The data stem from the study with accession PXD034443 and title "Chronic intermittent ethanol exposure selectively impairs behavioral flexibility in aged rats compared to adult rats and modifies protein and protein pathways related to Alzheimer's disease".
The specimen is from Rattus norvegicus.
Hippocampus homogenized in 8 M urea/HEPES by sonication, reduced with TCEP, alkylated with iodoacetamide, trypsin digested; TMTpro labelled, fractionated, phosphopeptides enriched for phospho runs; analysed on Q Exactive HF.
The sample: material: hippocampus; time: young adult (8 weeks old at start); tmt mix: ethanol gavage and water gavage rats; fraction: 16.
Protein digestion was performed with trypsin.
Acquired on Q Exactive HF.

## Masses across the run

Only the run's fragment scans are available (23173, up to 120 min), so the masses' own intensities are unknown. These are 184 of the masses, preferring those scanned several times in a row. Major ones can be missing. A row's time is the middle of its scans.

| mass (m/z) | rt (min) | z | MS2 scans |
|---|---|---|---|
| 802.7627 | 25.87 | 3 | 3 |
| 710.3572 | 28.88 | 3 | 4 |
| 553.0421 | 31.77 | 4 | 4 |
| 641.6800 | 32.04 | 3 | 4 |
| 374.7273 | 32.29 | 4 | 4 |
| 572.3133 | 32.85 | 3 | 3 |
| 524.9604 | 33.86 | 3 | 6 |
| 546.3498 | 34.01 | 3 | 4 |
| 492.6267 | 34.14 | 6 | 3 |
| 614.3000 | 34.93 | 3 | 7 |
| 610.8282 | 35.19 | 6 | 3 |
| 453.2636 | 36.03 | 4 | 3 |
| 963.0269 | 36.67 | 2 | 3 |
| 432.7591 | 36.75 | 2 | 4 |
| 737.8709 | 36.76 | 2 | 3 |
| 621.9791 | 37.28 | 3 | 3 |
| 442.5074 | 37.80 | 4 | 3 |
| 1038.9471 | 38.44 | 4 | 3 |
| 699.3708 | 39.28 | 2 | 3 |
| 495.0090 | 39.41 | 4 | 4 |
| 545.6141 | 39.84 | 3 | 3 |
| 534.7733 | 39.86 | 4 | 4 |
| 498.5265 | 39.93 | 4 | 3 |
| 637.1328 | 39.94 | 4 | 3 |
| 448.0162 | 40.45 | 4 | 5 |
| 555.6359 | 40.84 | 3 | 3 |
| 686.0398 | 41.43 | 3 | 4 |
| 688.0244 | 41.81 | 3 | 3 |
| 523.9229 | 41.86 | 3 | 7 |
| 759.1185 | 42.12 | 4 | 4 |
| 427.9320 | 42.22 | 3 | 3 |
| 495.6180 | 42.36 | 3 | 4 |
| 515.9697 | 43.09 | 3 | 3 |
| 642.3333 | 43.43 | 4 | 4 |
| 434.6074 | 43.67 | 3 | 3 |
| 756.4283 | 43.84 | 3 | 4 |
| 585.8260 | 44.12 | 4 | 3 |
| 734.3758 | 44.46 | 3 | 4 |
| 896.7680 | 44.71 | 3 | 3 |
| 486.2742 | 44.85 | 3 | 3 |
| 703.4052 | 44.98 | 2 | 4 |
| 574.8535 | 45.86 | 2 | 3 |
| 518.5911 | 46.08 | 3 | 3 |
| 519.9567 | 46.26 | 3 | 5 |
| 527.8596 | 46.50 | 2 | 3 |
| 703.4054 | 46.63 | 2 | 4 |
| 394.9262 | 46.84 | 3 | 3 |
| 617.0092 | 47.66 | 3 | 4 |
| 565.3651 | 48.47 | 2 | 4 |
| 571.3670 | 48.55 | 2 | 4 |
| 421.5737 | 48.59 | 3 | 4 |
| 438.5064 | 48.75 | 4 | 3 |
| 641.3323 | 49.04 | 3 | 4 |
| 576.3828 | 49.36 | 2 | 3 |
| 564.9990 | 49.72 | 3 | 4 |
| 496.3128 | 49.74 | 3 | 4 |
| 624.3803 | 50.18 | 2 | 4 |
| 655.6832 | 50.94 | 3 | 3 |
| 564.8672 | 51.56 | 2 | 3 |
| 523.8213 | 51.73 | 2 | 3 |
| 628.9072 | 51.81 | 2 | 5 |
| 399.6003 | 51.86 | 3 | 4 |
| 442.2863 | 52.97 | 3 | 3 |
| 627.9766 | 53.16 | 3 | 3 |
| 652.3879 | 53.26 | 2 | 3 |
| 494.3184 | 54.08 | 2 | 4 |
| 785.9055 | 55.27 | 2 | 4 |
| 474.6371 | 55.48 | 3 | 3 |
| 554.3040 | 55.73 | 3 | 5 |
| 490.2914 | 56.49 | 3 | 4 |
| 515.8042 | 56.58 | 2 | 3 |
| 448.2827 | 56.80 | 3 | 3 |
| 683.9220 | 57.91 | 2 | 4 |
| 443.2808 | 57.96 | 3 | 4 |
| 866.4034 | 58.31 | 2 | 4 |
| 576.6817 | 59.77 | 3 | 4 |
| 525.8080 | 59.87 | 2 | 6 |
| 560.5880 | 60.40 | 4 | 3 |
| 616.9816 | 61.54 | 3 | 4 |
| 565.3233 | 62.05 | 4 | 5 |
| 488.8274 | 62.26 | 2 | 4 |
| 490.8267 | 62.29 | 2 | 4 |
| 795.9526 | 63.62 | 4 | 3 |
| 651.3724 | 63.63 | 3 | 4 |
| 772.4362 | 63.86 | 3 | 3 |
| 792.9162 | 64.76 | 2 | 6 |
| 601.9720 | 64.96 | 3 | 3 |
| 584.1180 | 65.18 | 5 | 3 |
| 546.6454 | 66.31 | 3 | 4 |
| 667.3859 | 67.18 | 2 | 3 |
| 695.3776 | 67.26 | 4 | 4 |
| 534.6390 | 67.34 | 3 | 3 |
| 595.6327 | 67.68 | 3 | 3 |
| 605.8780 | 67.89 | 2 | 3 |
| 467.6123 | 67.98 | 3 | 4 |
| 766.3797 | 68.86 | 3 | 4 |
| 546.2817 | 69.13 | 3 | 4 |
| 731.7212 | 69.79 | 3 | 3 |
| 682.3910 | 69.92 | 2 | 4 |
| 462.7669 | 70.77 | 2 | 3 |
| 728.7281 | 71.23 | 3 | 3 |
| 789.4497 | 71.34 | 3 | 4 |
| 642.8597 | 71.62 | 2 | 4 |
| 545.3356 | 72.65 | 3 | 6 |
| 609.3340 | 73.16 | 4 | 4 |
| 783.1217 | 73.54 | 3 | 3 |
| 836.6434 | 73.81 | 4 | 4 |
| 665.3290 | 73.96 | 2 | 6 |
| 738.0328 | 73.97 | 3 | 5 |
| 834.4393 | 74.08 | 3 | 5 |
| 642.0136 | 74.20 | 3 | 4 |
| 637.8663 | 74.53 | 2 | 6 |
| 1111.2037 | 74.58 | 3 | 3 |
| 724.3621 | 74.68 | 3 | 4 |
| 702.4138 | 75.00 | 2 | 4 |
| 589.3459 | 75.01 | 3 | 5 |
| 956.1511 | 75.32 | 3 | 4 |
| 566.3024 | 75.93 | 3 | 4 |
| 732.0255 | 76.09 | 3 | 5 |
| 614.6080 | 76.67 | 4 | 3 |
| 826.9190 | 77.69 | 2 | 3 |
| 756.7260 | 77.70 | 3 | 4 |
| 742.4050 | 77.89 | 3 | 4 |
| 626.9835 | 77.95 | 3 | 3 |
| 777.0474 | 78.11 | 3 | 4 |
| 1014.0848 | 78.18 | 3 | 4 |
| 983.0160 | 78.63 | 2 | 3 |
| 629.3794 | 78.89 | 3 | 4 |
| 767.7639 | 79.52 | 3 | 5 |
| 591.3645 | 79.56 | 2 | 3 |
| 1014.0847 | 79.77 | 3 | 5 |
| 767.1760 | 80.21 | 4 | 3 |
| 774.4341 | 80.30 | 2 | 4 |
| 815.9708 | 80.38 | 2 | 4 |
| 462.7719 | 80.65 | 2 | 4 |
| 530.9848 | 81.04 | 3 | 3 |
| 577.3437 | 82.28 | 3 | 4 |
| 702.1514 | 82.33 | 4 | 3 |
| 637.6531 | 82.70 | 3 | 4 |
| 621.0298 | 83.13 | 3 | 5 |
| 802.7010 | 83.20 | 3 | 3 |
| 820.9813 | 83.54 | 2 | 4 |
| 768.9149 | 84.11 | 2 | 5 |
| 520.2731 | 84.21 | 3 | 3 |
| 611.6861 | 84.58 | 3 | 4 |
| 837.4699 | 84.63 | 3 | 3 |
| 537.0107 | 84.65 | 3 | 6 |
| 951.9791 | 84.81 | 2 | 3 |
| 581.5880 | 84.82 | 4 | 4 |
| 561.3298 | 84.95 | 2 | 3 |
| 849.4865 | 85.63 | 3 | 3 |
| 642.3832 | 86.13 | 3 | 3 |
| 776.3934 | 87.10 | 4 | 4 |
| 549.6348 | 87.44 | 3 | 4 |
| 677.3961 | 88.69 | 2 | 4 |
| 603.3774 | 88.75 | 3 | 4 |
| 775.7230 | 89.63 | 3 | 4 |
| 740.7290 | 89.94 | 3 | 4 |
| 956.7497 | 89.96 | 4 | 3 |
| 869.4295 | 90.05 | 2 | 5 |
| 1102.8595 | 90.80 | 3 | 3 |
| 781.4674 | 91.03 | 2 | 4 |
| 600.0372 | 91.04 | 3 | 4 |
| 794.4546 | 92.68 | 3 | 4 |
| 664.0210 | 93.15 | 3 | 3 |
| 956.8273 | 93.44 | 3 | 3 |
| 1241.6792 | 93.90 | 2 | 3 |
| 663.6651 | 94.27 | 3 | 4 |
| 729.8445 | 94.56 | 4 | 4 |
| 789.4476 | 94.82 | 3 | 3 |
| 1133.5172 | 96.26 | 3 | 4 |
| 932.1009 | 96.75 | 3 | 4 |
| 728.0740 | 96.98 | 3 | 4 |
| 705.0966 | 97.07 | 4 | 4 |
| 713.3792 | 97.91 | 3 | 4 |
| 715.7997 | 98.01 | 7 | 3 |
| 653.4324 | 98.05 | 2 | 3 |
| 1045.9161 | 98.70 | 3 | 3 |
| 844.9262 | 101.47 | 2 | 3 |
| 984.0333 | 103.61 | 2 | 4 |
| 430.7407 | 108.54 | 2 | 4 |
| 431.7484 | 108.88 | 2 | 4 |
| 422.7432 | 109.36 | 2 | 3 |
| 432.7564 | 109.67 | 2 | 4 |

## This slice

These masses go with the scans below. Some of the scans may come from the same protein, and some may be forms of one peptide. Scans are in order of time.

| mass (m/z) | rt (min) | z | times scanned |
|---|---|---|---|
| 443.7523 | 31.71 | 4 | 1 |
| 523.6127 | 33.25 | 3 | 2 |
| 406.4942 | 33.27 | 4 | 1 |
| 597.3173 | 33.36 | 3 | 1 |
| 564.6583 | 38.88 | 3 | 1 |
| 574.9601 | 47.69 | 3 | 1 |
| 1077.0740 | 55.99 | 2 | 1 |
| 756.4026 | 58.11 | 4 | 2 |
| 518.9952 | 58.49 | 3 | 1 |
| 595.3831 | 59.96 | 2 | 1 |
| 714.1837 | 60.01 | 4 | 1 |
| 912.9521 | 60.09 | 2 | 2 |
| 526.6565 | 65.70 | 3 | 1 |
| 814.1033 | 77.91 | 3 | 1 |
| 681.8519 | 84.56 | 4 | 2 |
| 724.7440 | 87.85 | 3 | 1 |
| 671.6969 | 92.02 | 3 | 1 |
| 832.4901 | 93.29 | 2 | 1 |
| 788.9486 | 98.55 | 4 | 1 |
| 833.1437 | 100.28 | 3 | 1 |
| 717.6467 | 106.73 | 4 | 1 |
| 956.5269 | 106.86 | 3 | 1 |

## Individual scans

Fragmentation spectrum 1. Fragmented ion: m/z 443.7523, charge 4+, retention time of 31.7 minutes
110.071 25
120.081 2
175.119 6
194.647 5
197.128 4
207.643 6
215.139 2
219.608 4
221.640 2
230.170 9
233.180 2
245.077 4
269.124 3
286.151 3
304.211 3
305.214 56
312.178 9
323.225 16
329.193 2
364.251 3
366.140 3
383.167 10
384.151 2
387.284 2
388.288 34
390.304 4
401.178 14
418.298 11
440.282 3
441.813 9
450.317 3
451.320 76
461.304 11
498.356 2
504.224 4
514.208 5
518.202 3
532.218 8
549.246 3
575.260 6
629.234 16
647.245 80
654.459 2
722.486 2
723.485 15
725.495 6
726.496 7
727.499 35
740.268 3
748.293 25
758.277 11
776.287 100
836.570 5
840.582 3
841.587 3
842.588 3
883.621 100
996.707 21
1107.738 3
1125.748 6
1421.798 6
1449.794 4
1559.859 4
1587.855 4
Ion assignments: y1 +K[TMTpro] (451.320), y2 +K[TMTpro] (883.621), y3 +L (996.707), y4 +E (1125.748), b2 +ER (286.151), b3 +D (401.178), b4 +M (532.218), b5 +D (647.245), b6 +E (776.287), y4-H2O (1107.738), b2-NH3 (269.124), b3-H2O (383.167), b3-NH3 (384.151), b4-H2O (514.208), b5-H2O (629.234), b6-H2O (758.277), a4 (504.224), a6 (748.293), int DE (245.077), int RDMD (518.202), intact tag (305.214)
Candidate: ERDMDELK[TMTpro]K[TMTpro], 99%

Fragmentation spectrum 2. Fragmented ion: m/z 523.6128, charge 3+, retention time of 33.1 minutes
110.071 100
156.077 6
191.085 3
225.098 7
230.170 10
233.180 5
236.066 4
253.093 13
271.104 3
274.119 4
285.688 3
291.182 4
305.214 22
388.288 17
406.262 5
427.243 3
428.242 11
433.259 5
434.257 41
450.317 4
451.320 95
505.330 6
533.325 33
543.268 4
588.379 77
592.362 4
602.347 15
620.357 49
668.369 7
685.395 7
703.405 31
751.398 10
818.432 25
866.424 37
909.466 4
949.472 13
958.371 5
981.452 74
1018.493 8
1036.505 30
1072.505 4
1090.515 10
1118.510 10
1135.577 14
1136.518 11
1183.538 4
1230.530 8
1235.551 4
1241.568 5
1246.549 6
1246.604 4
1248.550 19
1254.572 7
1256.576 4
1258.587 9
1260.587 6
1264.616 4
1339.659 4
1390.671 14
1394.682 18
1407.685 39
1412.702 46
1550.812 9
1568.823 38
Ion assignments: y1 +K[TMTpro] (451.320), y2 +H (588.379), y3 +D (703.405), y4 +D (818.432), y5 +M (949.472), y6 +S (1036.505), y7 +V (1135.577), b1 +[TMTpro]-E (434.257), b2 +V (533.325), b3 +S (620.357), b4 +M (751.398), b5 +D (866.424), b6 +D (981.452), b7 +H (1118.510), y3-H2O (685.395), y6-H2O (1018.493), b3-H2O (602.347), a1 (406.262), a2 (505.330), a3 (592.362), a7 (1090.515), precursor (1568.823), int DH-CO (225.098), int DH (253.093), H immonium (110.071), intact tag (305.214)
Candidate: [TMTpro]-EVSMDDHK[TMTpro], 99%

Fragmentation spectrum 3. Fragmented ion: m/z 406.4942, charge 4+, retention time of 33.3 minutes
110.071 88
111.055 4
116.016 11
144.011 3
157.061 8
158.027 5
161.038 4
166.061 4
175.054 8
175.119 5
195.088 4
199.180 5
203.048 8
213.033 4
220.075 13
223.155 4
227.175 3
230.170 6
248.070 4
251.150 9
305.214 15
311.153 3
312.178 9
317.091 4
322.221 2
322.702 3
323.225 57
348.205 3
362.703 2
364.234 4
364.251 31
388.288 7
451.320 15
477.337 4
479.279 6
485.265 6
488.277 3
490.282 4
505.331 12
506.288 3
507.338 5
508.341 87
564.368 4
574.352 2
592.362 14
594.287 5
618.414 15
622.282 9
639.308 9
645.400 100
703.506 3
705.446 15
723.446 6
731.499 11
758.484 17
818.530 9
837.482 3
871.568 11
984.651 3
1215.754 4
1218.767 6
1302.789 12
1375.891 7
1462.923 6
Ion assignments: y1 +K[TMTpro] (451.320), y2 +G (508.341), y3 +H (645.400), y4 +L (758.484), y5 +L (871.568), y6 +I (984.651), b3 +[TMTpro]-C[Carbamidomethyl]SS (639.308), int HG (195.088), int IL-CO (199.180), int LH-CO (223.155), int IL (227.175), int LH (251.150), int LLH (364.234), H immonium (110.071), intact tag (305.214)
Candidate: [TMTpro]-C[Carbamidomethyl]SSILLHGK[TMTpro], 99%

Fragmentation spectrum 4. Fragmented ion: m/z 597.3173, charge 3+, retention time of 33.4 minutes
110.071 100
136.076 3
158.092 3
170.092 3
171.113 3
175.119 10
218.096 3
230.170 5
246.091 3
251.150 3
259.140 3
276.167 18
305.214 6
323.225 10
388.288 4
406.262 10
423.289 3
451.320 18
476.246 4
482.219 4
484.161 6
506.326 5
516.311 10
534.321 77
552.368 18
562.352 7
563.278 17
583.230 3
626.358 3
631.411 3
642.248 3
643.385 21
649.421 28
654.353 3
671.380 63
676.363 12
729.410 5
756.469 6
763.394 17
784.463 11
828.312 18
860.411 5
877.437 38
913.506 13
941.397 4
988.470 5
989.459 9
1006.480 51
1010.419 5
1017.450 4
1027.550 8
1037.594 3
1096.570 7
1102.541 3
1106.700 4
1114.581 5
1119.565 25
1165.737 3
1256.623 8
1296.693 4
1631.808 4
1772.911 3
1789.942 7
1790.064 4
Ion assignments: y1 +R (175.119), y2 +T (276.167), y4 +AE (476.246), y5 +S (563.278), y6 +L (676.363), y7 +S (763.394), y8 +N (877.437), y9 +E (1006.480), y10 +L (1119.565), y11 +H (1256.623), b1 +[TMTpro]-T (406.262), b2 +Q (534.321), b3 +H (671.380), b4 +L (784.463), b5 +E (913.506), b6 +N (1027.550), b7 +S (1114.581), y1-NH3 (158.092), y2-NH3 (259.140), y8-NH3 (860.411), y9-H2O (988.470), y9-NH3 (989.459), y10-NH3 (1102.541), b2-H2O (516.311), b3-NH3 (654.353), b7-H2O (1096.570), b9-H2O (1296.693), a2 (506.326), a3 (643.385), a4 (756.469), precursor (1789.942), int HL (251.150), H immonium (110.071), intact tag (305.214)
Candidate: [TMTpro]-TQHLENSLSAETR, 99%

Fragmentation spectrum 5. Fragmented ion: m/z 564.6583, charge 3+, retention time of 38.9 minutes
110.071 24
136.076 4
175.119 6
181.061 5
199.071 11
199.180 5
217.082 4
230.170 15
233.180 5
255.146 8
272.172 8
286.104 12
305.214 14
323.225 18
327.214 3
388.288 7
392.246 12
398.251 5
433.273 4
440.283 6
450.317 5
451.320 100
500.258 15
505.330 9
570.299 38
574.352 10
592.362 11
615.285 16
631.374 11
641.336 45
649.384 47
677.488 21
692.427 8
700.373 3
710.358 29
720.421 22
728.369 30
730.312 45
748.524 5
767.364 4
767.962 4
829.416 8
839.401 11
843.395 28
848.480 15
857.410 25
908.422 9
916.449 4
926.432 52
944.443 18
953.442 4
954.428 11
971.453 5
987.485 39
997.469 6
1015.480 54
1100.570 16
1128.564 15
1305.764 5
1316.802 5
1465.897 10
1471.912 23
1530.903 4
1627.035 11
Ion assignments: y1 +K[TMTpro] (451.320), y3 +LL (677.488), y4 +A (748.524), b3 +RAV (327.214), b4 +A (398.251), b6 +GD (570.299), b7 +A (641.336), b8 +S (728.369), b9 +E (857.410), b10 +S (944.443), b11 +A (1015.480), b12 +L (1128.564), b8-H2O (710.358), b9-H2O (839.401), b10-H2O (926.432), b11-H2O (997.469), a8 (700.373), a9 (829.416), a10 (916.449), a11 (987.485), a12 (1100.570), int SE-H2O (199.071), int SE (217.082), intact tag (305.214)
Candidate: RAVAGDASESALLK[TMTpro], 99%

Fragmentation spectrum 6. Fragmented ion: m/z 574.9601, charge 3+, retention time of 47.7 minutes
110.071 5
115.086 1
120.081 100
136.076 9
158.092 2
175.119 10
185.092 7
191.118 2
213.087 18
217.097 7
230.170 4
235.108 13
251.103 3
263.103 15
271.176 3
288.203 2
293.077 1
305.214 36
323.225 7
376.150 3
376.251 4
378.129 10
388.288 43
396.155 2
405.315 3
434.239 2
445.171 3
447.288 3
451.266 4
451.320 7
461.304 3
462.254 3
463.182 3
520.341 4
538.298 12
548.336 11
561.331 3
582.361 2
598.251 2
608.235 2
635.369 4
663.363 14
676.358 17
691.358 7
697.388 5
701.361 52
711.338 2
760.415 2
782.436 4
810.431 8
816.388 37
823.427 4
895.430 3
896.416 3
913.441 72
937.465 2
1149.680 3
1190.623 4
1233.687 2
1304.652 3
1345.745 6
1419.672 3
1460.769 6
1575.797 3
Ion assignments: y1 +R (175.119), y2 +L (288.203), y3 +Y (451.266), y4 +S (538.298), y5 +Y (701.361), y6 +D (816.388), y7 +P (913.441), y8 +K[TMTpro] (1345.745), y9 +D (1460.769), y10 +D (1575.797), b2 +FD (263.103), b3 +D (378.129), b4 +K[TMTpro] (810.431), y1-NH3 (158.092), y2-NH3 (271.176), y3-NH3 (434.239), y7-H2O (895.430), y7-NH3 (896.416), a2 (235.108), a4 (782.436), int PD-CO (185.092), int PD (213.087), int YS (251.103), int PDY (376.150), int PDYS (463.182), int DK[TMTpro]-CO (520.341), int DK[TMTpro] (548.336), int DDK[TMTpro] (663.363), int DDK[TMTpro]P (760.415), F immonium (120.081), Y immonium (136.076), intact tag (305.214)
Candidate: FDDK[TMTpro]PDYSYLR, 99%

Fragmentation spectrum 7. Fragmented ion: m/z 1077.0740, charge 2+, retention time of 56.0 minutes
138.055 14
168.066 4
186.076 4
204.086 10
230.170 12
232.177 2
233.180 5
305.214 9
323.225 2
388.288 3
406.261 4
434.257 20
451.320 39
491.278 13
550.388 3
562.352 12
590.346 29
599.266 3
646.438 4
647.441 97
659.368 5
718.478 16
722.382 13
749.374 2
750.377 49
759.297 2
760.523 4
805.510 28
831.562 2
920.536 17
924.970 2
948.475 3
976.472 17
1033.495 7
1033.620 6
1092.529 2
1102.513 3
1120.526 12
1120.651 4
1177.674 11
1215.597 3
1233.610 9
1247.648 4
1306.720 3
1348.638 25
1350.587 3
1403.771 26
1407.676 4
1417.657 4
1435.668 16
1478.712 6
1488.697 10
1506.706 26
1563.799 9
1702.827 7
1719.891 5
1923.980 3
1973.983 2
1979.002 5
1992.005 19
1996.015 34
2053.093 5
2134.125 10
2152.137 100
Ion assignments: y1 +K[TMTpro] (451.320), y2 +V (550.388), y3 +P (647.441), y4 +A (718.478), y5 +S (805.510), y6 +D (920.536), y7 +I (1033.620), y8 +S (1120.651), y9 +G (1177.674), y10 +E (1306.720), y11 +P (1403.771), y12 +C[Carbamidomethyl] (1563.799), y14 +GV (1719.891), b1 +[TMTpro]-E (434.257), b2 +G (491.278), b3 +V (590.346), b4 +C[Carbamidomethyl] (750.377), b6 +PE (976.472), b7 +G (1033.495), b8 +S (1120.526), b9 +I (1233.610), b10 +D (1348.638), b11 +S (1435.668), b12 +A (1506.706), b14 +PV (1702.827), b8-H2O (1102.513), b9-H2O (1215.597), b11-H2O (1417.657), b12-H2O (1488.697), a1 (406.261), a3 (562.352), a4 (722.382), a6 (948.475), a8 (1092.529), a11 (1407.676), a12 (1478.712), int PEGSID (599.266), intact tag (305.214)
Candidate: [TMTpro]-EGVC[Carbamidomethyl]PEGSIDSAPVK[TMTpro], 99%

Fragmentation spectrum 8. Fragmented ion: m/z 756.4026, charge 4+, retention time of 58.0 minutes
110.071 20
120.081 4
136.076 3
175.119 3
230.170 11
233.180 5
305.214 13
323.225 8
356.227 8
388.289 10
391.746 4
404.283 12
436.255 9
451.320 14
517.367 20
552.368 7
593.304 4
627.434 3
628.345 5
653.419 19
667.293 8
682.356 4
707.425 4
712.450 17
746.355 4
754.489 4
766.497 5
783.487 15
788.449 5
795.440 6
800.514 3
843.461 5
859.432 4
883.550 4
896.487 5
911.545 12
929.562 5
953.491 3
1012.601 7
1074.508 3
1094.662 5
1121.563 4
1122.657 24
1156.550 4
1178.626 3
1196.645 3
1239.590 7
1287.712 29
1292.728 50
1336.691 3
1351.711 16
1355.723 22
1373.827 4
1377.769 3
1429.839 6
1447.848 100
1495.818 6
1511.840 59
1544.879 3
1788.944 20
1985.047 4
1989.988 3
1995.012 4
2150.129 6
Ion assignments: y7 (1121.563), b2 +[TMTpro]-C[Carbamidomethyl]Q (593.304), b4 +PK[TMTpro] (1122.657), b7 +PPI (1429.839), b8 +D (1544.879), b10 +ED (1788.944), a4 (1094.662), intact tag (305.214)
Candidate: [TMTpro]-C[Carbamidomethyl]QPK[TMTpro]PPIDEDLPEEK[TMTpro]AED, 90%
Probably mixed in: [TMTpro]-MM[Oxidation]YLTTK[TMTpro] (2+, m/z 756.43): y1 (451.320), y2 (552.368), y3 (653.419), b3 (746.355), y4 (766.497), b4 (859.432), y5 (929.562)

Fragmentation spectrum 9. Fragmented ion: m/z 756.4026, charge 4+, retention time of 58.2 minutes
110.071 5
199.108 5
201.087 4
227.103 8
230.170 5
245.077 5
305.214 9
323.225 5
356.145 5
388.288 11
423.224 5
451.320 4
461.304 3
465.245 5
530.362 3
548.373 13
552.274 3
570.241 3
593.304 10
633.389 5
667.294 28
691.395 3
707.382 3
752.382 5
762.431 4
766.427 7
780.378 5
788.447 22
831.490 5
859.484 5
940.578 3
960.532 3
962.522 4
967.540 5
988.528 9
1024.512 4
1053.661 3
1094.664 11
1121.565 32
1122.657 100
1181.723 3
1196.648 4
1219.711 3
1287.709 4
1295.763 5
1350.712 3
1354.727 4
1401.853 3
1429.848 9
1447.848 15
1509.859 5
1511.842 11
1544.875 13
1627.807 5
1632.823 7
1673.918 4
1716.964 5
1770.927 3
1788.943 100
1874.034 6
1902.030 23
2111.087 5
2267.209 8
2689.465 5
Same precursor as scan 8 and at about the same time. Shared peaks include that scan's b2, b4, b7, b8, b10 and y7.
Ion assignments: y4 (766.427), y6 +EE (1024.512), y7 +P (1121.565), b1 +[TMTpro]-C[Carbamidomethyl] (465.245), b2 +Q (593.304), b4 +PK[TMTpro] (1122.657), b5 +P (1219.711), b7 +PI (1429.848), b8 +D (1544.875), b9 +E (1673.918), b10 +D (1788.943), b11 +L (1902.030), b15 (2689.465), y2-H2O (245.077), b10-H2O (1770.927), b13-NH3 (2111.087), a4 (1094.664), a7 (1401.853), a11 (1874.034), int PE-CO (199.108), int AE (201.087), int PE (227.103), int PEE (356.145), int PPID (423.224), int PK[TMTpro] (530.362), int PIDED (570.241), int EK[TMTpro]A (633.389), int PPIDED (667.294), int EEK[TMTpro] (691.395), int EEK[TMTpro]A (762.431), int PEEK[TMTpro] (788.447), int PEEK[TMTpro]A (859.484), int PEEK[TMTpro]AE (988.528), intact tag (305.214)
Candidate: [TMTpro]-C[Carbamidomethyl]QPK[TMTpro]PPIDEDLPEEK[TMTpro]AED, 99%

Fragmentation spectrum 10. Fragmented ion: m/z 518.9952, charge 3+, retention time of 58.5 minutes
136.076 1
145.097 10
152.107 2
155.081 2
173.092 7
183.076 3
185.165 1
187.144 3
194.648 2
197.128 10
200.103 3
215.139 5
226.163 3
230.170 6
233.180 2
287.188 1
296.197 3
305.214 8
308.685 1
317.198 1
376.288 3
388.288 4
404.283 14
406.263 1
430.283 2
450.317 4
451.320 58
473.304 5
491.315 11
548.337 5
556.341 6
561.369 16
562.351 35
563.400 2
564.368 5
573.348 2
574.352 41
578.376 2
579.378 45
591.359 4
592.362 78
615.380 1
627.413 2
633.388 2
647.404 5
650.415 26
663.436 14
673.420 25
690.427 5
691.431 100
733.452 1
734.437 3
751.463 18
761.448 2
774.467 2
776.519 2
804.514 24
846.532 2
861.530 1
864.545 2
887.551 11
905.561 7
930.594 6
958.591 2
Ion assignments: y1 +K[TMTpro] (451.320), y1++ (226.163), y2 +Q (579.378), y3 +A (650.415), y4 +T (751.463), y5 +L (864.545), b1 +[TMTpro]-V (404.283), b2 +S (491.315), b3 +T (592.362), b4 +V (691.431), b5 +L (804.514), b6 +T (905.561), y2-H2O (561.369), y2-NH3 (562.351), y3-NH3 (633.388), y3-NH3++ (317.198), y4-H2O (733.452), y4-NH3 (734.437), y5-H2O (846.532), b2-H2O (473.304), b3-H2O (574.352), b4-H2O (673.420), b6-H2O (887.551), b7-H2O (958.591), a1 (376.288), a3 (564.368), a4 (663.436), a5 (776.519), int TA-CO (145.097), int TA-H2O (155.081), int TA (173.092), int LT-CO (187.144), int LT-H2O (197.128), int AQ (200.103), int LT (215.139), intact tag (305.214)
Candidate: [TMTpro]-VSTVLTAQK[TMTpro], 99%

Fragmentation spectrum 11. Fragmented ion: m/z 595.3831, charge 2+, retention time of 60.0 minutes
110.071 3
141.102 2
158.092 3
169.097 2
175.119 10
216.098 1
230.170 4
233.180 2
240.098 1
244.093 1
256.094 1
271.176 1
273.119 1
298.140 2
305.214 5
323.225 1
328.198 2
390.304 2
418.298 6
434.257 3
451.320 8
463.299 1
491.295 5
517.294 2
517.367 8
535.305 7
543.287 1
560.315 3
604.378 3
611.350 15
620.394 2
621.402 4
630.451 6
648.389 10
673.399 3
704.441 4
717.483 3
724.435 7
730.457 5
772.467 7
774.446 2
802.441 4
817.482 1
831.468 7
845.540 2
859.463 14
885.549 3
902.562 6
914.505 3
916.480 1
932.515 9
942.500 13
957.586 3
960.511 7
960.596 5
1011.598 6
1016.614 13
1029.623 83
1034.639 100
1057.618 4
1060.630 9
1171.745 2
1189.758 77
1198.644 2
Ion assignments: y1 +R (175.119), y5 (560.315), y6 +I (673.399), y7 +V (772.467), b1 +[TMTpro]-L (418.298), b2 +V (517.367), b3 +I (630.451), b4 +S (717.483), b5 +Q (845.540), b6 +G (902.562), y1-NH3 (158.092), y2-NH3 (271.176), y3-NH3 (328.198), y5-NH3 (543.287), a1 (390.304), precursor (1189.758), intact tag (305.214)
Candidate: [TMTpro]-LVISQGLR, 90%

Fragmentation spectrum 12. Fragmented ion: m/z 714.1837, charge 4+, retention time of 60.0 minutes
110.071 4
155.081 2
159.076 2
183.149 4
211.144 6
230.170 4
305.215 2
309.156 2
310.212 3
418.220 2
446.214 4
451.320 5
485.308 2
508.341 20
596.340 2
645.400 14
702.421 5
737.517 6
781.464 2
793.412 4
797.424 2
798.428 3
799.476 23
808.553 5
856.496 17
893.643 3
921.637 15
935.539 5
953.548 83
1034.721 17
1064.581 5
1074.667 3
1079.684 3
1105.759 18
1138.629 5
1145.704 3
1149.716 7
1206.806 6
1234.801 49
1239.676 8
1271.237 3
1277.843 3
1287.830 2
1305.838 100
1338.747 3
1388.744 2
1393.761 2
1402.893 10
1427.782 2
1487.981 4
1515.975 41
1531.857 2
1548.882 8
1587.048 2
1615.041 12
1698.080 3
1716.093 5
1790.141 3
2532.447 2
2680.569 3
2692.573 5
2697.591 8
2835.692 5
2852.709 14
Ion assignments: y1 +K[TMTpro] (451.320), y2 +G (508.341), y3 +H (645.400), y4 +G (702.421), y5 +P (799.476), y6 +G (856.496), y7 +P (953.548), y9 +GQ (1138.629), y10 +T (1239.676), y11 +V (1338.747), y13 +PL (1548.882), b1 +[TMTpro]-K[TMTpro] (737.517), b2 +A (808.553), b3 +I (921.637), b4 +L (1034.721), b5 +A (1105.759), b6 +E (1234.801), b7 +A (1305.838), b8 +P (1402.893), b9 +L (1515.975), b10 +V (1615.041), b11 +T (1716.093), y8-NH3 (1064.581), y13-NH3 (1531.857), b7-H2O (1287.830), b11-H2O (1698.080), a3 (893.643), a6 (1206.806), a7 (1277.843), a9 (1487.981), a10 (1587.048), int PG (155.081), int TG (159.076), int PL-CO (183.149), int PL (211.144), int PGPG (309.156), int PLV (310.212), int PGPGH (446.214), int PLVTGQ (596.340), H immonium (110.071), intact tag (305.215)
Candidate: [TMTpro]-K[TMTpro]AILAEAPLVTGQPGPGHGK[TMTpro], 99%

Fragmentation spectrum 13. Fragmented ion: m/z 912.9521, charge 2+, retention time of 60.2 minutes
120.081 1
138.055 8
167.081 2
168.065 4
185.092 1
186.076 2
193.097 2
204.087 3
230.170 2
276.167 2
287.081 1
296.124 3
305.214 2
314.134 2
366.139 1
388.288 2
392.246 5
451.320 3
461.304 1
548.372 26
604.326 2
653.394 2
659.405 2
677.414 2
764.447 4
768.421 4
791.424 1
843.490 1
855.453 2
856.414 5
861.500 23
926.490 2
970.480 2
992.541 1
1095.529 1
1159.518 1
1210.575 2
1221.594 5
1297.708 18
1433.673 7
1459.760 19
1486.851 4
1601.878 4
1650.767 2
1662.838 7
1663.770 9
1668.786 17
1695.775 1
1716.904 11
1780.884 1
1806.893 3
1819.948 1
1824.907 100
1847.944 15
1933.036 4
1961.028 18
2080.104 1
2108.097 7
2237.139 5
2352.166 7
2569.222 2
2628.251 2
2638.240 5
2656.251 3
Ion assignments: y2 +TR (276.167), y10 (1221.594), y12 +PD (1433.673), b1 +[TMTpro]-S (392.246), b3 +PD (604.326), b7 (1095.529), b8 +N[Deamidated] (1210.575), b12 (1650.767), a2 (461.304), F immonium (120.081), intact tag (305.214)
Candidate: [TMTpro]-SPDFTNEN[Deamidated]PLETR, 45%

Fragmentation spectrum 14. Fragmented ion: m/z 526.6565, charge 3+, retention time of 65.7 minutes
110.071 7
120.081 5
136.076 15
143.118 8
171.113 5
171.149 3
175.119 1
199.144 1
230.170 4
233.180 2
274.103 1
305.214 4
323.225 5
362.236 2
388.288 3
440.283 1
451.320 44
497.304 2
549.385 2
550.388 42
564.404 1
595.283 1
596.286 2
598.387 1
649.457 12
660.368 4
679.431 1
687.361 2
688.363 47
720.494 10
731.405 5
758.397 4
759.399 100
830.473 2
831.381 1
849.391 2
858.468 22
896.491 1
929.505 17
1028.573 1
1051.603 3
Ion assignments: y1 +K[TMTpro] (451.320), y2 +V (550.388), y3 +V (649.457), y4 +A (720.494), b1 +[TMTpro]-G (362.236), b3 +YY (688.363), b4 +A (759.399), b5 +V (858.468), b6 +A (929.505), b7 +V (1028.573), a2 (497.304), a3 (660.368), a4 (731.405), a5 (830.473), int AV-CO (143.118), int AV (171.113), int VV-CO (171.149), int VV (199.144), Y immonium (136.076), intact tag (305.214)
Candidate: [TMTpro]-GYYAVAVVK[TMTpro], 99%

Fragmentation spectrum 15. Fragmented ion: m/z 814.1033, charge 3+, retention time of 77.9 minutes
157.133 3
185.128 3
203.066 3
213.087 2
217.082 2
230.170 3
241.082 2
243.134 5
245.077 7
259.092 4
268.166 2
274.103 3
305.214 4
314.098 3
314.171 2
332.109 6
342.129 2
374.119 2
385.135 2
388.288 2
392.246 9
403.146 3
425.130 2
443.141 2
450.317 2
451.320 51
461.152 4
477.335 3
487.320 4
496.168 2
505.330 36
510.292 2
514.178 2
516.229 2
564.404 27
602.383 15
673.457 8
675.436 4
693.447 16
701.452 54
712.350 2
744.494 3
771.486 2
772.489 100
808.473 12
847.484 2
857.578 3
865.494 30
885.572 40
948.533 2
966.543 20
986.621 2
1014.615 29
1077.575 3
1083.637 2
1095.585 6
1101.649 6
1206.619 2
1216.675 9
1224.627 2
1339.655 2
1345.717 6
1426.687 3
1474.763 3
Ion assignments: y1 +K[TMTpro] (451.320), y2 +L (564.404), y3 +E (693.447), y4 +D (808.473), y5 +G (865.494), y6 +T (966.543), y7 +E (1095.585), y8 +E (1224.627), y9 +D (1339.655), y10 +S (1426.687), b1 +[TMTpro]-S (392.246), b2 +L (505.330), b3 +P (602.383), b4 +V (701.452), b5 +A (772.489), b6 +L (885.572), b7 +E (1014.615), b8 +S (1101.649), b9 +D (1216.675), b10 +E (1345.717), b11 +E (1474.763), y3-H2O (675.436), y5-H2O (847.484), y6-H2O (948.533), y7-H2O (1077.575), y8-H2O (1206.619), b2-H2O (487.320), b8-H2O (1083.637), a2 (477.335), a4 (673.457), a5 (744.494), a6 (857.578), a7 (986.621), int AL-CO (157.133), int AL (185.128), int SD (203.066), int ES (217.082), int EE-H2O (241.082), int LE (243.134), int DE (245.077), int EE (259.092), int PVA (268.166), int TGD (274.103), int ESD-H2O (314.098), int ALE (314.171), int ESD (332.109), int DEE (374.119), int ETGD (403.146), int ESDE (461.152), int PVALE (510.292), intact tag (305.214)
Candidate: [TMTpro]-SLPVALESDEETGDELK[TMTpro], 99%

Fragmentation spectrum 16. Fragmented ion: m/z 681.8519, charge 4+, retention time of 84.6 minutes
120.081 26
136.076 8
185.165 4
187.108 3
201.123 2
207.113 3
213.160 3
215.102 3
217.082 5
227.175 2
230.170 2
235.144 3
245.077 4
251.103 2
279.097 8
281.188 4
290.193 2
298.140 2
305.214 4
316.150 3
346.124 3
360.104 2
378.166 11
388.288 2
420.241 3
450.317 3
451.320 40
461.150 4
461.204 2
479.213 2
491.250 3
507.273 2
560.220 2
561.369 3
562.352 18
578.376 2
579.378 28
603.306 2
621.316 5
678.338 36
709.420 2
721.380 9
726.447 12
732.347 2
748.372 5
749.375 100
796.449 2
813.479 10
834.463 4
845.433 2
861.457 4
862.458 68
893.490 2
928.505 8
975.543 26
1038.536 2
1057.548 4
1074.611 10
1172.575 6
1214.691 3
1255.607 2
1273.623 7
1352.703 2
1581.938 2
Ion assignments: y1 +K[TMTpro] (451.320), y2 +Q (579.378), y2++ (290.193), y3 +F (726.447), y4 +S (813.479), y5 +D (928.505), y6 +E (1057.548), y7 +D (1172.575), y8 +T (1273.623), b1 +[TMTpro]-D (420.241), b2 +S (507.273), b3 +N (621.316), b4 +G (678.338), b5 +A (749.375), b6 +I (862.458), b7 +L (975.543), b8 +V (1074.611), b10 +YD (1352.703), y2-H2O (561.369), y2-NH3 (562.352), y3-NH3 (709.420), y4-NH3 (796.449), y8-H2O (1255.607), b3-H2O (603.306), b5-NH3 (732.347), b6-NH3 (845.433), a5 (721.380), a6 (834.463), int LV-CO (185.165), int DV-CO (187.108), int VT (201.123), int LV (213.160), int DV (215.102), int TD (217.082), int IL (227.175), int DE (245.077), int YD-CO (251.103), int YD (279.097), int DVT-H2O (298.140), int DVT (316.150), int TDE (346.124), int DED (360.104), int VYD (378.166), int TDED (461.150), int YDVT (479.213), int LVYD (491.250), F immonium (120.081), Y immonium (136.076), intact tag (305.214)
Candidate: [TMTpro]-DSNGAILVYDVTDEDSFQK[TMTpro], 99%

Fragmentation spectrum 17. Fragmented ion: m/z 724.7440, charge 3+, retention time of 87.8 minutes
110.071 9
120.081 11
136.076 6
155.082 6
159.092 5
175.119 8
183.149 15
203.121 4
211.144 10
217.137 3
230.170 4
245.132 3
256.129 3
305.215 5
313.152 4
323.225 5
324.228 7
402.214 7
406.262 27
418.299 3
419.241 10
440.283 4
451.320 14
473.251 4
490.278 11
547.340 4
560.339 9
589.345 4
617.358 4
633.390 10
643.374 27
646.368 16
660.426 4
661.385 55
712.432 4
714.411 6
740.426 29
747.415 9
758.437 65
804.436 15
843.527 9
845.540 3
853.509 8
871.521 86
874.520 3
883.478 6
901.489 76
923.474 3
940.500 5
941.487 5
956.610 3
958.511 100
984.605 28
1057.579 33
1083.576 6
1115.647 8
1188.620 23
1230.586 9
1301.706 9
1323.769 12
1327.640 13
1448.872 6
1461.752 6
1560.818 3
Ion assignments: y1 +R (175.119), y3 +PF (419.241), y4 +A (490.278), y5 +V (589.345), y6 +G (646.368), y7 +T (747.415), y8 +G (804.436), y9 +P (901.489), y10 +G (958.511), y11 +V (1057.579), y12 +M (1188.620), y13 +I (1301.706), b1 +[TMTpro]-T (406.262), b3 +PG (560.339), b4 +T (661.385), b5 +P (758.437), b6 +I (871.521), b7 +I (984.605), b8 +M (1115.647), y3-NH3 (402.214), y4-NH3 (473.251), y9-H2O (883.478), y10-H2O (940.500), y10-NH3 (941.487), b4-H2O (643.374), b5-H2O (740.426), b6-H2O (853.509), a4 (633.390), a6 (843.527), a7 (956.610), int PG (155.082), int PI-CO (183.149), int PI (211.144), int IM-CO (217.137), int IM (245.132), int PGT (256.129), int GPGT (313.152), int PII (324.228), F immonium (120.081), intact tag (305.215)
Candidate: [TMTpro]-TPGTPIIMVGPGTGVAPFR, 99%

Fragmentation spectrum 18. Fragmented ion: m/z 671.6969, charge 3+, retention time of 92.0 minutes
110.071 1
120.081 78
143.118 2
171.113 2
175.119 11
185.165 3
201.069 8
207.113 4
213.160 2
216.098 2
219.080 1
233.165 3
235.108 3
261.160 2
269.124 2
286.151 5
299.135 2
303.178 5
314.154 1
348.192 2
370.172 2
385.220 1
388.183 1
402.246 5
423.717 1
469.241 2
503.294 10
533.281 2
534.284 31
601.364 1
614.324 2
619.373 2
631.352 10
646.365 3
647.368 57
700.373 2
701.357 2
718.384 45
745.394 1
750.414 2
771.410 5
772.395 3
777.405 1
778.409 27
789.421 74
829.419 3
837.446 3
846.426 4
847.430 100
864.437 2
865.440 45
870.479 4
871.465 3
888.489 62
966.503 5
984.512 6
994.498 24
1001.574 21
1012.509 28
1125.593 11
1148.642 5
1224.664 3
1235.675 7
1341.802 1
Ion assignments: y1 +R (175.119), y2 +Q (303.178), y3 +V (402.246), y4 +T (503.294), y5 +Q (631.352), y6 +S (718.384), y7 +A (789.421), y8 +V (888.489), y9 +L (1001.574), y10 +F (1148.642), y11 +S (1235.675), b3 +[TMTpro]-GGD (534.284), b4 +L (647.368), b5 +M (778.409), b6 +S (865.440), b7 +F (1012.509), b8 +L (1125.593), b9 +V (1224.664), y2-NH3 (286.151), y3-NH3 (385.220), y5-NH3 (614.324), y6-H2O (700.373), y6-NH3 (701.357), y7-H2O (771.410), y7-NH3 (772.395), y8-H2O (870.479), y8-NH3 (871.465), b6-H2O (847.430), b7-H2O (994.498), a4 (619.373), a5 (750.414), a6 (837.446), a7 (984.512), int VA-CO (143.118), int VA (171.113), int LV-CO (185.165), int MS-H2O (201.069), int SF-CO (207.113), int LV (213.160), int SQ (216.098), int MS (219.080), int FL-CO (233.165), int SF (235.108), int FL (261.160), int SFL (348.192), int ASQT (388.183), F immonium (120.081)
Candidate: [TMTpro]-GGDLMSFLVASQTVQR, 99%

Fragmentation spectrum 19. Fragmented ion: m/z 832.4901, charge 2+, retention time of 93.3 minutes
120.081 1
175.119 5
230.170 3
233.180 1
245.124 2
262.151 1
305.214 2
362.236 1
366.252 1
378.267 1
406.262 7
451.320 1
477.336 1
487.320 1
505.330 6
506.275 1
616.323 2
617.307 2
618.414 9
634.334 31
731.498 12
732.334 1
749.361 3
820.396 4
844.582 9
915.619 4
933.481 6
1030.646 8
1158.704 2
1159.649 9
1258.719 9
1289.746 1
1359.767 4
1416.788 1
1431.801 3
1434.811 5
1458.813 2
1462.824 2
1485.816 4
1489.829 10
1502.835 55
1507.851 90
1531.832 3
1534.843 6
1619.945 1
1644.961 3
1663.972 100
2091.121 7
Ion assignments: y1 +R (175.119), y2 +S (262.151), y4 +MI (506.275), y5 +Q (634.334), y6 +D (749.361), y7 +A (820.396), y8 +L (933.481), y10 +LL (1159.649), y11 +V (1258.719), b1 +[TMTpro]-T (406.262), b2 +V (505.330), b3 +L (618.414), b4 +L (731.498), b5 +L (844.582), b6 +A (915.619), b7 +D (1030.646), b8 +Q (1158.704), b9 +M (1289.746), y2-NH3 (245.124), y5-H2O (616.323), y5-NH3 (617.307), y6-NH3 (732.334), b2-H2O (487.320), a1 (378.267), a2 (477.336), precursor (1663.972), intact tag (305.214)
Candidate: [TMTpro]-TVLLLADQMISR, 99%

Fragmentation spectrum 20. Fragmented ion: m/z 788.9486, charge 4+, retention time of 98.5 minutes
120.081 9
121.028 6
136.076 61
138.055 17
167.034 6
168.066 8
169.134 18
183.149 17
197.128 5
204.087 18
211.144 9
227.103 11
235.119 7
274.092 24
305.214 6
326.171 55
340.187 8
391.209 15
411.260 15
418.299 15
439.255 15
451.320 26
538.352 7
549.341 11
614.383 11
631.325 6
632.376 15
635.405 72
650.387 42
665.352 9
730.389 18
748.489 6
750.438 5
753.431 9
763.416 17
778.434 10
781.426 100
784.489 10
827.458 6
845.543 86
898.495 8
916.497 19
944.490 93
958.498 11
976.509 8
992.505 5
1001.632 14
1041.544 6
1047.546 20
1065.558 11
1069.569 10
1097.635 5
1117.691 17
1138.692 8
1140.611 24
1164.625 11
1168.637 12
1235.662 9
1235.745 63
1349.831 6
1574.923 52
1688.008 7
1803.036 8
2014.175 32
Ion assignments: y1 +K[TMTpro] (451.320), y2 +S (538.352), y3 +P (635.405), y4 +L (748.489), y5 +P (845.543), y7 +GV (1001.632), y8 +H (1138.692), y9 +P (1235.745), y12 +PEI (1574.923), y13 +I (1688.008), y14 +D (1803.036), b1 +[TMTpro]-I (418.299), b2 +M (549.341), b3 +T (650.387), b4 +M (781.426), b5 +Y (944.490), b6 +P (1041.544), b7 +V (1140.611), b3-H2O (632.376), b4-H2O (763.416), a4 (753.431), a5 (916.497), int PV-CO (169.134), int PL-CO (183.149), int PV (197.128), int PL (211.144), int PE (227.103), int PH (235.119), int PLD (326.171), int IPE (340.187), int PHGV (391.209), int PLDI (439.255), int PLDIPE (665.352), Y immonium (136.076), intact tag (305.214)
Candidate: [TMTpro]-IMTMYPVPLDIPEIPHGVPLPSK[TMTpro], 99%

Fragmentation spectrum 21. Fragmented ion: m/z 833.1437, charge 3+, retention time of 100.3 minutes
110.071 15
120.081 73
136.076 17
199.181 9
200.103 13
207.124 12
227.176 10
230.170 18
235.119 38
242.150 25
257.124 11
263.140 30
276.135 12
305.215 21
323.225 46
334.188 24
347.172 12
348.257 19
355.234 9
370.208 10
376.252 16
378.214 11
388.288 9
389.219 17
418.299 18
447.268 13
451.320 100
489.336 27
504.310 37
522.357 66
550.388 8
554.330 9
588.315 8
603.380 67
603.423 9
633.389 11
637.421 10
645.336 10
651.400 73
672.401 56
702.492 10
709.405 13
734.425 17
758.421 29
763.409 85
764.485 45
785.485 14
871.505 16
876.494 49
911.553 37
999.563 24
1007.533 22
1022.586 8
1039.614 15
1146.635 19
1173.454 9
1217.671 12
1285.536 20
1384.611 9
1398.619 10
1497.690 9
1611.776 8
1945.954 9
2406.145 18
Ion assignments: y1 +K[TMTpro] (451.320), y2 +A (522.357), y3 +E (651.400), y4 +L (764.485), y5 +F (911.553), y6 +Q (1039.614), b2 +IL (227.176), b3 +Q (355.234), b5 +QA (554.330), b7 +GF (758.421), b8 +I (871.505), b9 +Q (999.563), b10 +F (1146.635), b11 +A (1217.671), y3-H2O (633.389), y6-NH3 (1022.586), a2 (199.181), int QAG (257.124), int AGF (276.135), int QFA (347.172), int LQQ (370.208), int FIQ (389.219), F immonium (120.081), intact tag (305.215)
Candidate: ILQQAGFIQFAQLQFLEAK[TMTpro], 99%

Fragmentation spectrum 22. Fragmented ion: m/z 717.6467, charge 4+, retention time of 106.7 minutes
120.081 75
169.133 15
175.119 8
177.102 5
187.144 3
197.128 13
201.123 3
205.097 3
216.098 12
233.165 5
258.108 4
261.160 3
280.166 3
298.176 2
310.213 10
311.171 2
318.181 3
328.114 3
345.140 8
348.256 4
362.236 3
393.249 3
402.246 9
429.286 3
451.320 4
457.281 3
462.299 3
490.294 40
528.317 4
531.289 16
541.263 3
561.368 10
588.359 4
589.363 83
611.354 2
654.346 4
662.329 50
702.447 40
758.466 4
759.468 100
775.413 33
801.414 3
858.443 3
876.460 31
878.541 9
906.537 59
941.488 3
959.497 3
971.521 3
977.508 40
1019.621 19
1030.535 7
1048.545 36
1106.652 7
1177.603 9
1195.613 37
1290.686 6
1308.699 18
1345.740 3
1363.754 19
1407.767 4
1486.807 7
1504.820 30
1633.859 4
Ion assignments: y1 +R (175.119), y3 +NI (402.246), y4 +E (531.289), y5 +M (662.329), y6 +I (775.413), y7 +T (876.460), y8 +T (977.508), y9 +A (1048.545), y10 +F (1195.613), y11 +L (1308.699), y12 +V (1407.767), y13 +P (1504.820), y14 +E (1633.859), b1 +[TMTpro]-G (362.236), b2 +Q (490.294), b3 +V (589.363), b4 +I (702.447), b5 +G (759.468), b6 +F (906.537), b7 +I (1019.621), b8 +S (1106.652), b10 +QE (1363.754), y7-H2O (858.443), y8-H2O (959.497), y9-H2O (1030.535), y10-H2O (1177.603), y11-H2O (1290.686), y13-H2O (1486.807), b10-H2O (1345.740), a2 (462.299), a3 (561.368), a6 (878.541), int PV-CO (169.133), int GF-CO (177.102), int PV (197.128), int IS (201.123), int GF (205.097), int SQ (216.098), int FI-CO (233.165), int QE (258.108), int FI (261.160), int PVL (310.213), int IGF (318.181), int SQE (345.140), int PVLF (457.281), int PVLFA (528.317), F immonium (120.081)
Candidate: [TMTpro]-GQVIGFISQEPVLFATTIMENIR, 99%

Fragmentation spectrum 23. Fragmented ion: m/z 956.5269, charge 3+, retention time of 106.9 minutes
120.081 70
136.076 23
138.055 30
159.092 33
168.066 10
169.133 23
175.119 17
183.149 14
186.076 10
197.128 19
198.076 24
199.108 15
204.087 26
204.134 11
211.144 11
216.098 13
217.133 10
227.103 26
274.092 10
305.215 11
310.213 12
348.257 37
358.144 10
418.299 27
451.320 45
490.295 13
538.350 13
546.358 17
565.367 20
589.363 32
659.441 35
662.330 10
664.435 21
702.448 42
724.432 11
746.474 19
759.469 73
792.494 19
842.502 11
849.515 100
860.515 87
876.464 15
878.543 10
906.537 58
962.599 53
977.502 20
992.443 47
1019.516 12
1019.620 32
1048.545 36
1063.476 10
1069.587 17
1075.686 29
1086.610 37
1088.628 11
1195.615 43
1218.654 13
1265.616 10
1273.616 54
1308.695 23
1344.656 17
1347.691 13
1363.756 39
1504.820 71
The same neutral mass as scan 22, at another charge and at about the same time. Shared peaks include scan 22's y1, y5, y7, y8, y9, y10, y11 and y13.
Ion assignments: y1 +R (175.119), y5 (662.330), y7 +TI (876.464), y8 +T (977.502), y9 +A (1048.545), y10 +F (1195.615), y11 +L (1308.695), y13 +PV (1504.820), b2 +[TMTpro]-GQ (490.295), b3 +V (589.363), b4 +I (702.448), b5 +G (759.469), b6 +F (906.537), b7 +I (1019.620), b10 +SQE (1363.756), a6 (878.543), int PVL (310.213), F immonium (120.081), intact tag (305.215)
Candidate: [TMTpro]-GQVIGFISQEPVLFATTIMENIR, 99%

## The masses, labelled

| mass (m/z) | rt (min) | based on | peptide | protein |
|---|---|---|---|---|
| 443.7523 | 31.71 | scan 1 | ERDMDELK[TMTpro]K[TMTpro] | Atp1a1 |
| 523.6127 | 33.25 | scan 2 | [TMTpro]-EVSMDDHK[TMTpro] | Atp1a1 |
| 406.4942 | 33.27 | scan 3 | [TMTpro]-C[Carbamidomethyl]SSILLHGK[TMTpro] | Atp1a1 |
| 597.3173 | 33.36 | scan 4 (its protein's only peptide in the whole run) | [TMTpro]-TQHLENSLSAETR | Maco1 (rests on one peptide) |
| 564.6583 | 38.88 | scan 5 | RAVAGDASESALLK[TMTpro] | Atp1a1 |
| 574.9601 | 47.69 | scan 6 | FDDK[TMTpro]PDYSYLR | Csnk1d |
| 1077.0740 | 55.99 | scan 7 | [TMTpro]-EGVC[Carbamidomethyl]PEGSIDSAPVK[TMTpro] | Tf |
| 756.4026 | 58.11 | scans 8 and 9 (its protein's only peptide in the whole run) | [TMTpro]-C[Carbamidomethyl]QPK[TMTpro]PPIDEDLPEEK[TMTpro]AED | Adora1 (rests on one peptide) |
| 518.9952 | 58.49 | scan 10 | [TMTpro]-VSTVLTAQK[TMTpro] | Tf |
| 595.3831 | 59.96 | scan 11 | [TMTpro]-LVISQGLR | Abcb8 |
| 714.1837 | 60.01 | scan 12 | [TMTpro]-K[TMTpro]AILAEAPLVTGQPGPGHGK[TMTpro] | Pip5k1c |
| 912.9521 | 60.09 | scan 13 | [TMTpro]-SPDFTNEN[Deamidated]PLETR (only a guess) | Atp1a1, if the peptide is right |
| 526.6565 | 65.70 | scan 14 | [TMTpro]-GYYAVAVVK[TMTpro] | Tf |
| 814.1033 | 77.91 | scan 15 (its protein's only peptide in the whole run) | [TMTpro]-SLPVALESDEETGDELK[TMTpro] | Jph3 (rests on one peptide) |
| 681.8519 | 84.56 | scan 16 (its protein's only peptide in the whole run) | [TMTpro]-DSNGAILVYDVTDEDSFQK[TMTpro] | Rab21 (rests on one peptide) |
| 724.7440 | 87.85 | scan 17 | [TMTpro]-TPGTPIIMVGPGTGVAPFR | Ndor1 |
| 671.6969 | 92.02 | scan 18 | [TMTpro]-GGDLMSFLVASQTVQR | Abcb8 |
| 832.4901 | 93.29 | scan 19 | [TMTpro]-TVLLLADQMISR | Csnk1d |
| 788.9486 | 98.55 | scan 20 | [TMTpro]-IMTMYPVPLDIPEIPHGVPLPSK[TMTpro] | Ndor1 |
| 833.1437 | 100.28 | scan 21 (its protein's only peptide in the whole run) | ILQQAGFIQFAQLQFLEAK[TMTpro] | Tgfbrap1 (rests on one peptide) |
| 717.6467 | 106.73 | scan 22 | [TMTpro]-GQVIGFISQEPVLFATTIMENIR | Abcb8 |
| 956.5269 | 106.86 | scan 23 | [TMTpro]-GQVIGFISQEPVLFATTIMENIR | Abcb8 |

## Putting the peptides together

- Scans 1, 2, 3 and 5: 4 peptides of Sodium/potassium-transporting ATPase subunit alpha-1 (Atp1a1, P06685). These scans cover residues 29-45, 445-458 and 518-526 of its 1023 residues. Scan 13 may belong here too.
- Scans 6 and 19: 2 peptides of Casein kinase I isoform delta (Csnk1d, Q06486). These scans cover residues 104-115 and 260-270 of its 415 residues.
- Scans 7, 10 and 14: 3 peptides of Serotransferrin (Tf, P12346). These scans cover residues 347-361, 446-454 and 616-624 of its 698 residues.
- Scans 11, 18, 22 and 23: 3 peptides of Mitochondrial potassium channel ATP-binding subunit (Abcb8, Q5RKI8). These scans cover residues 250-257, 390-405 and 530-552 of its 714 residues.
- Scans 17 and 20: 2 peptides of NADPH-dependent diflavin oxidoreductase 1 (Ndor1, D4ABT4). These scans cover residues 153-175 and 449-467 of its 598 residues.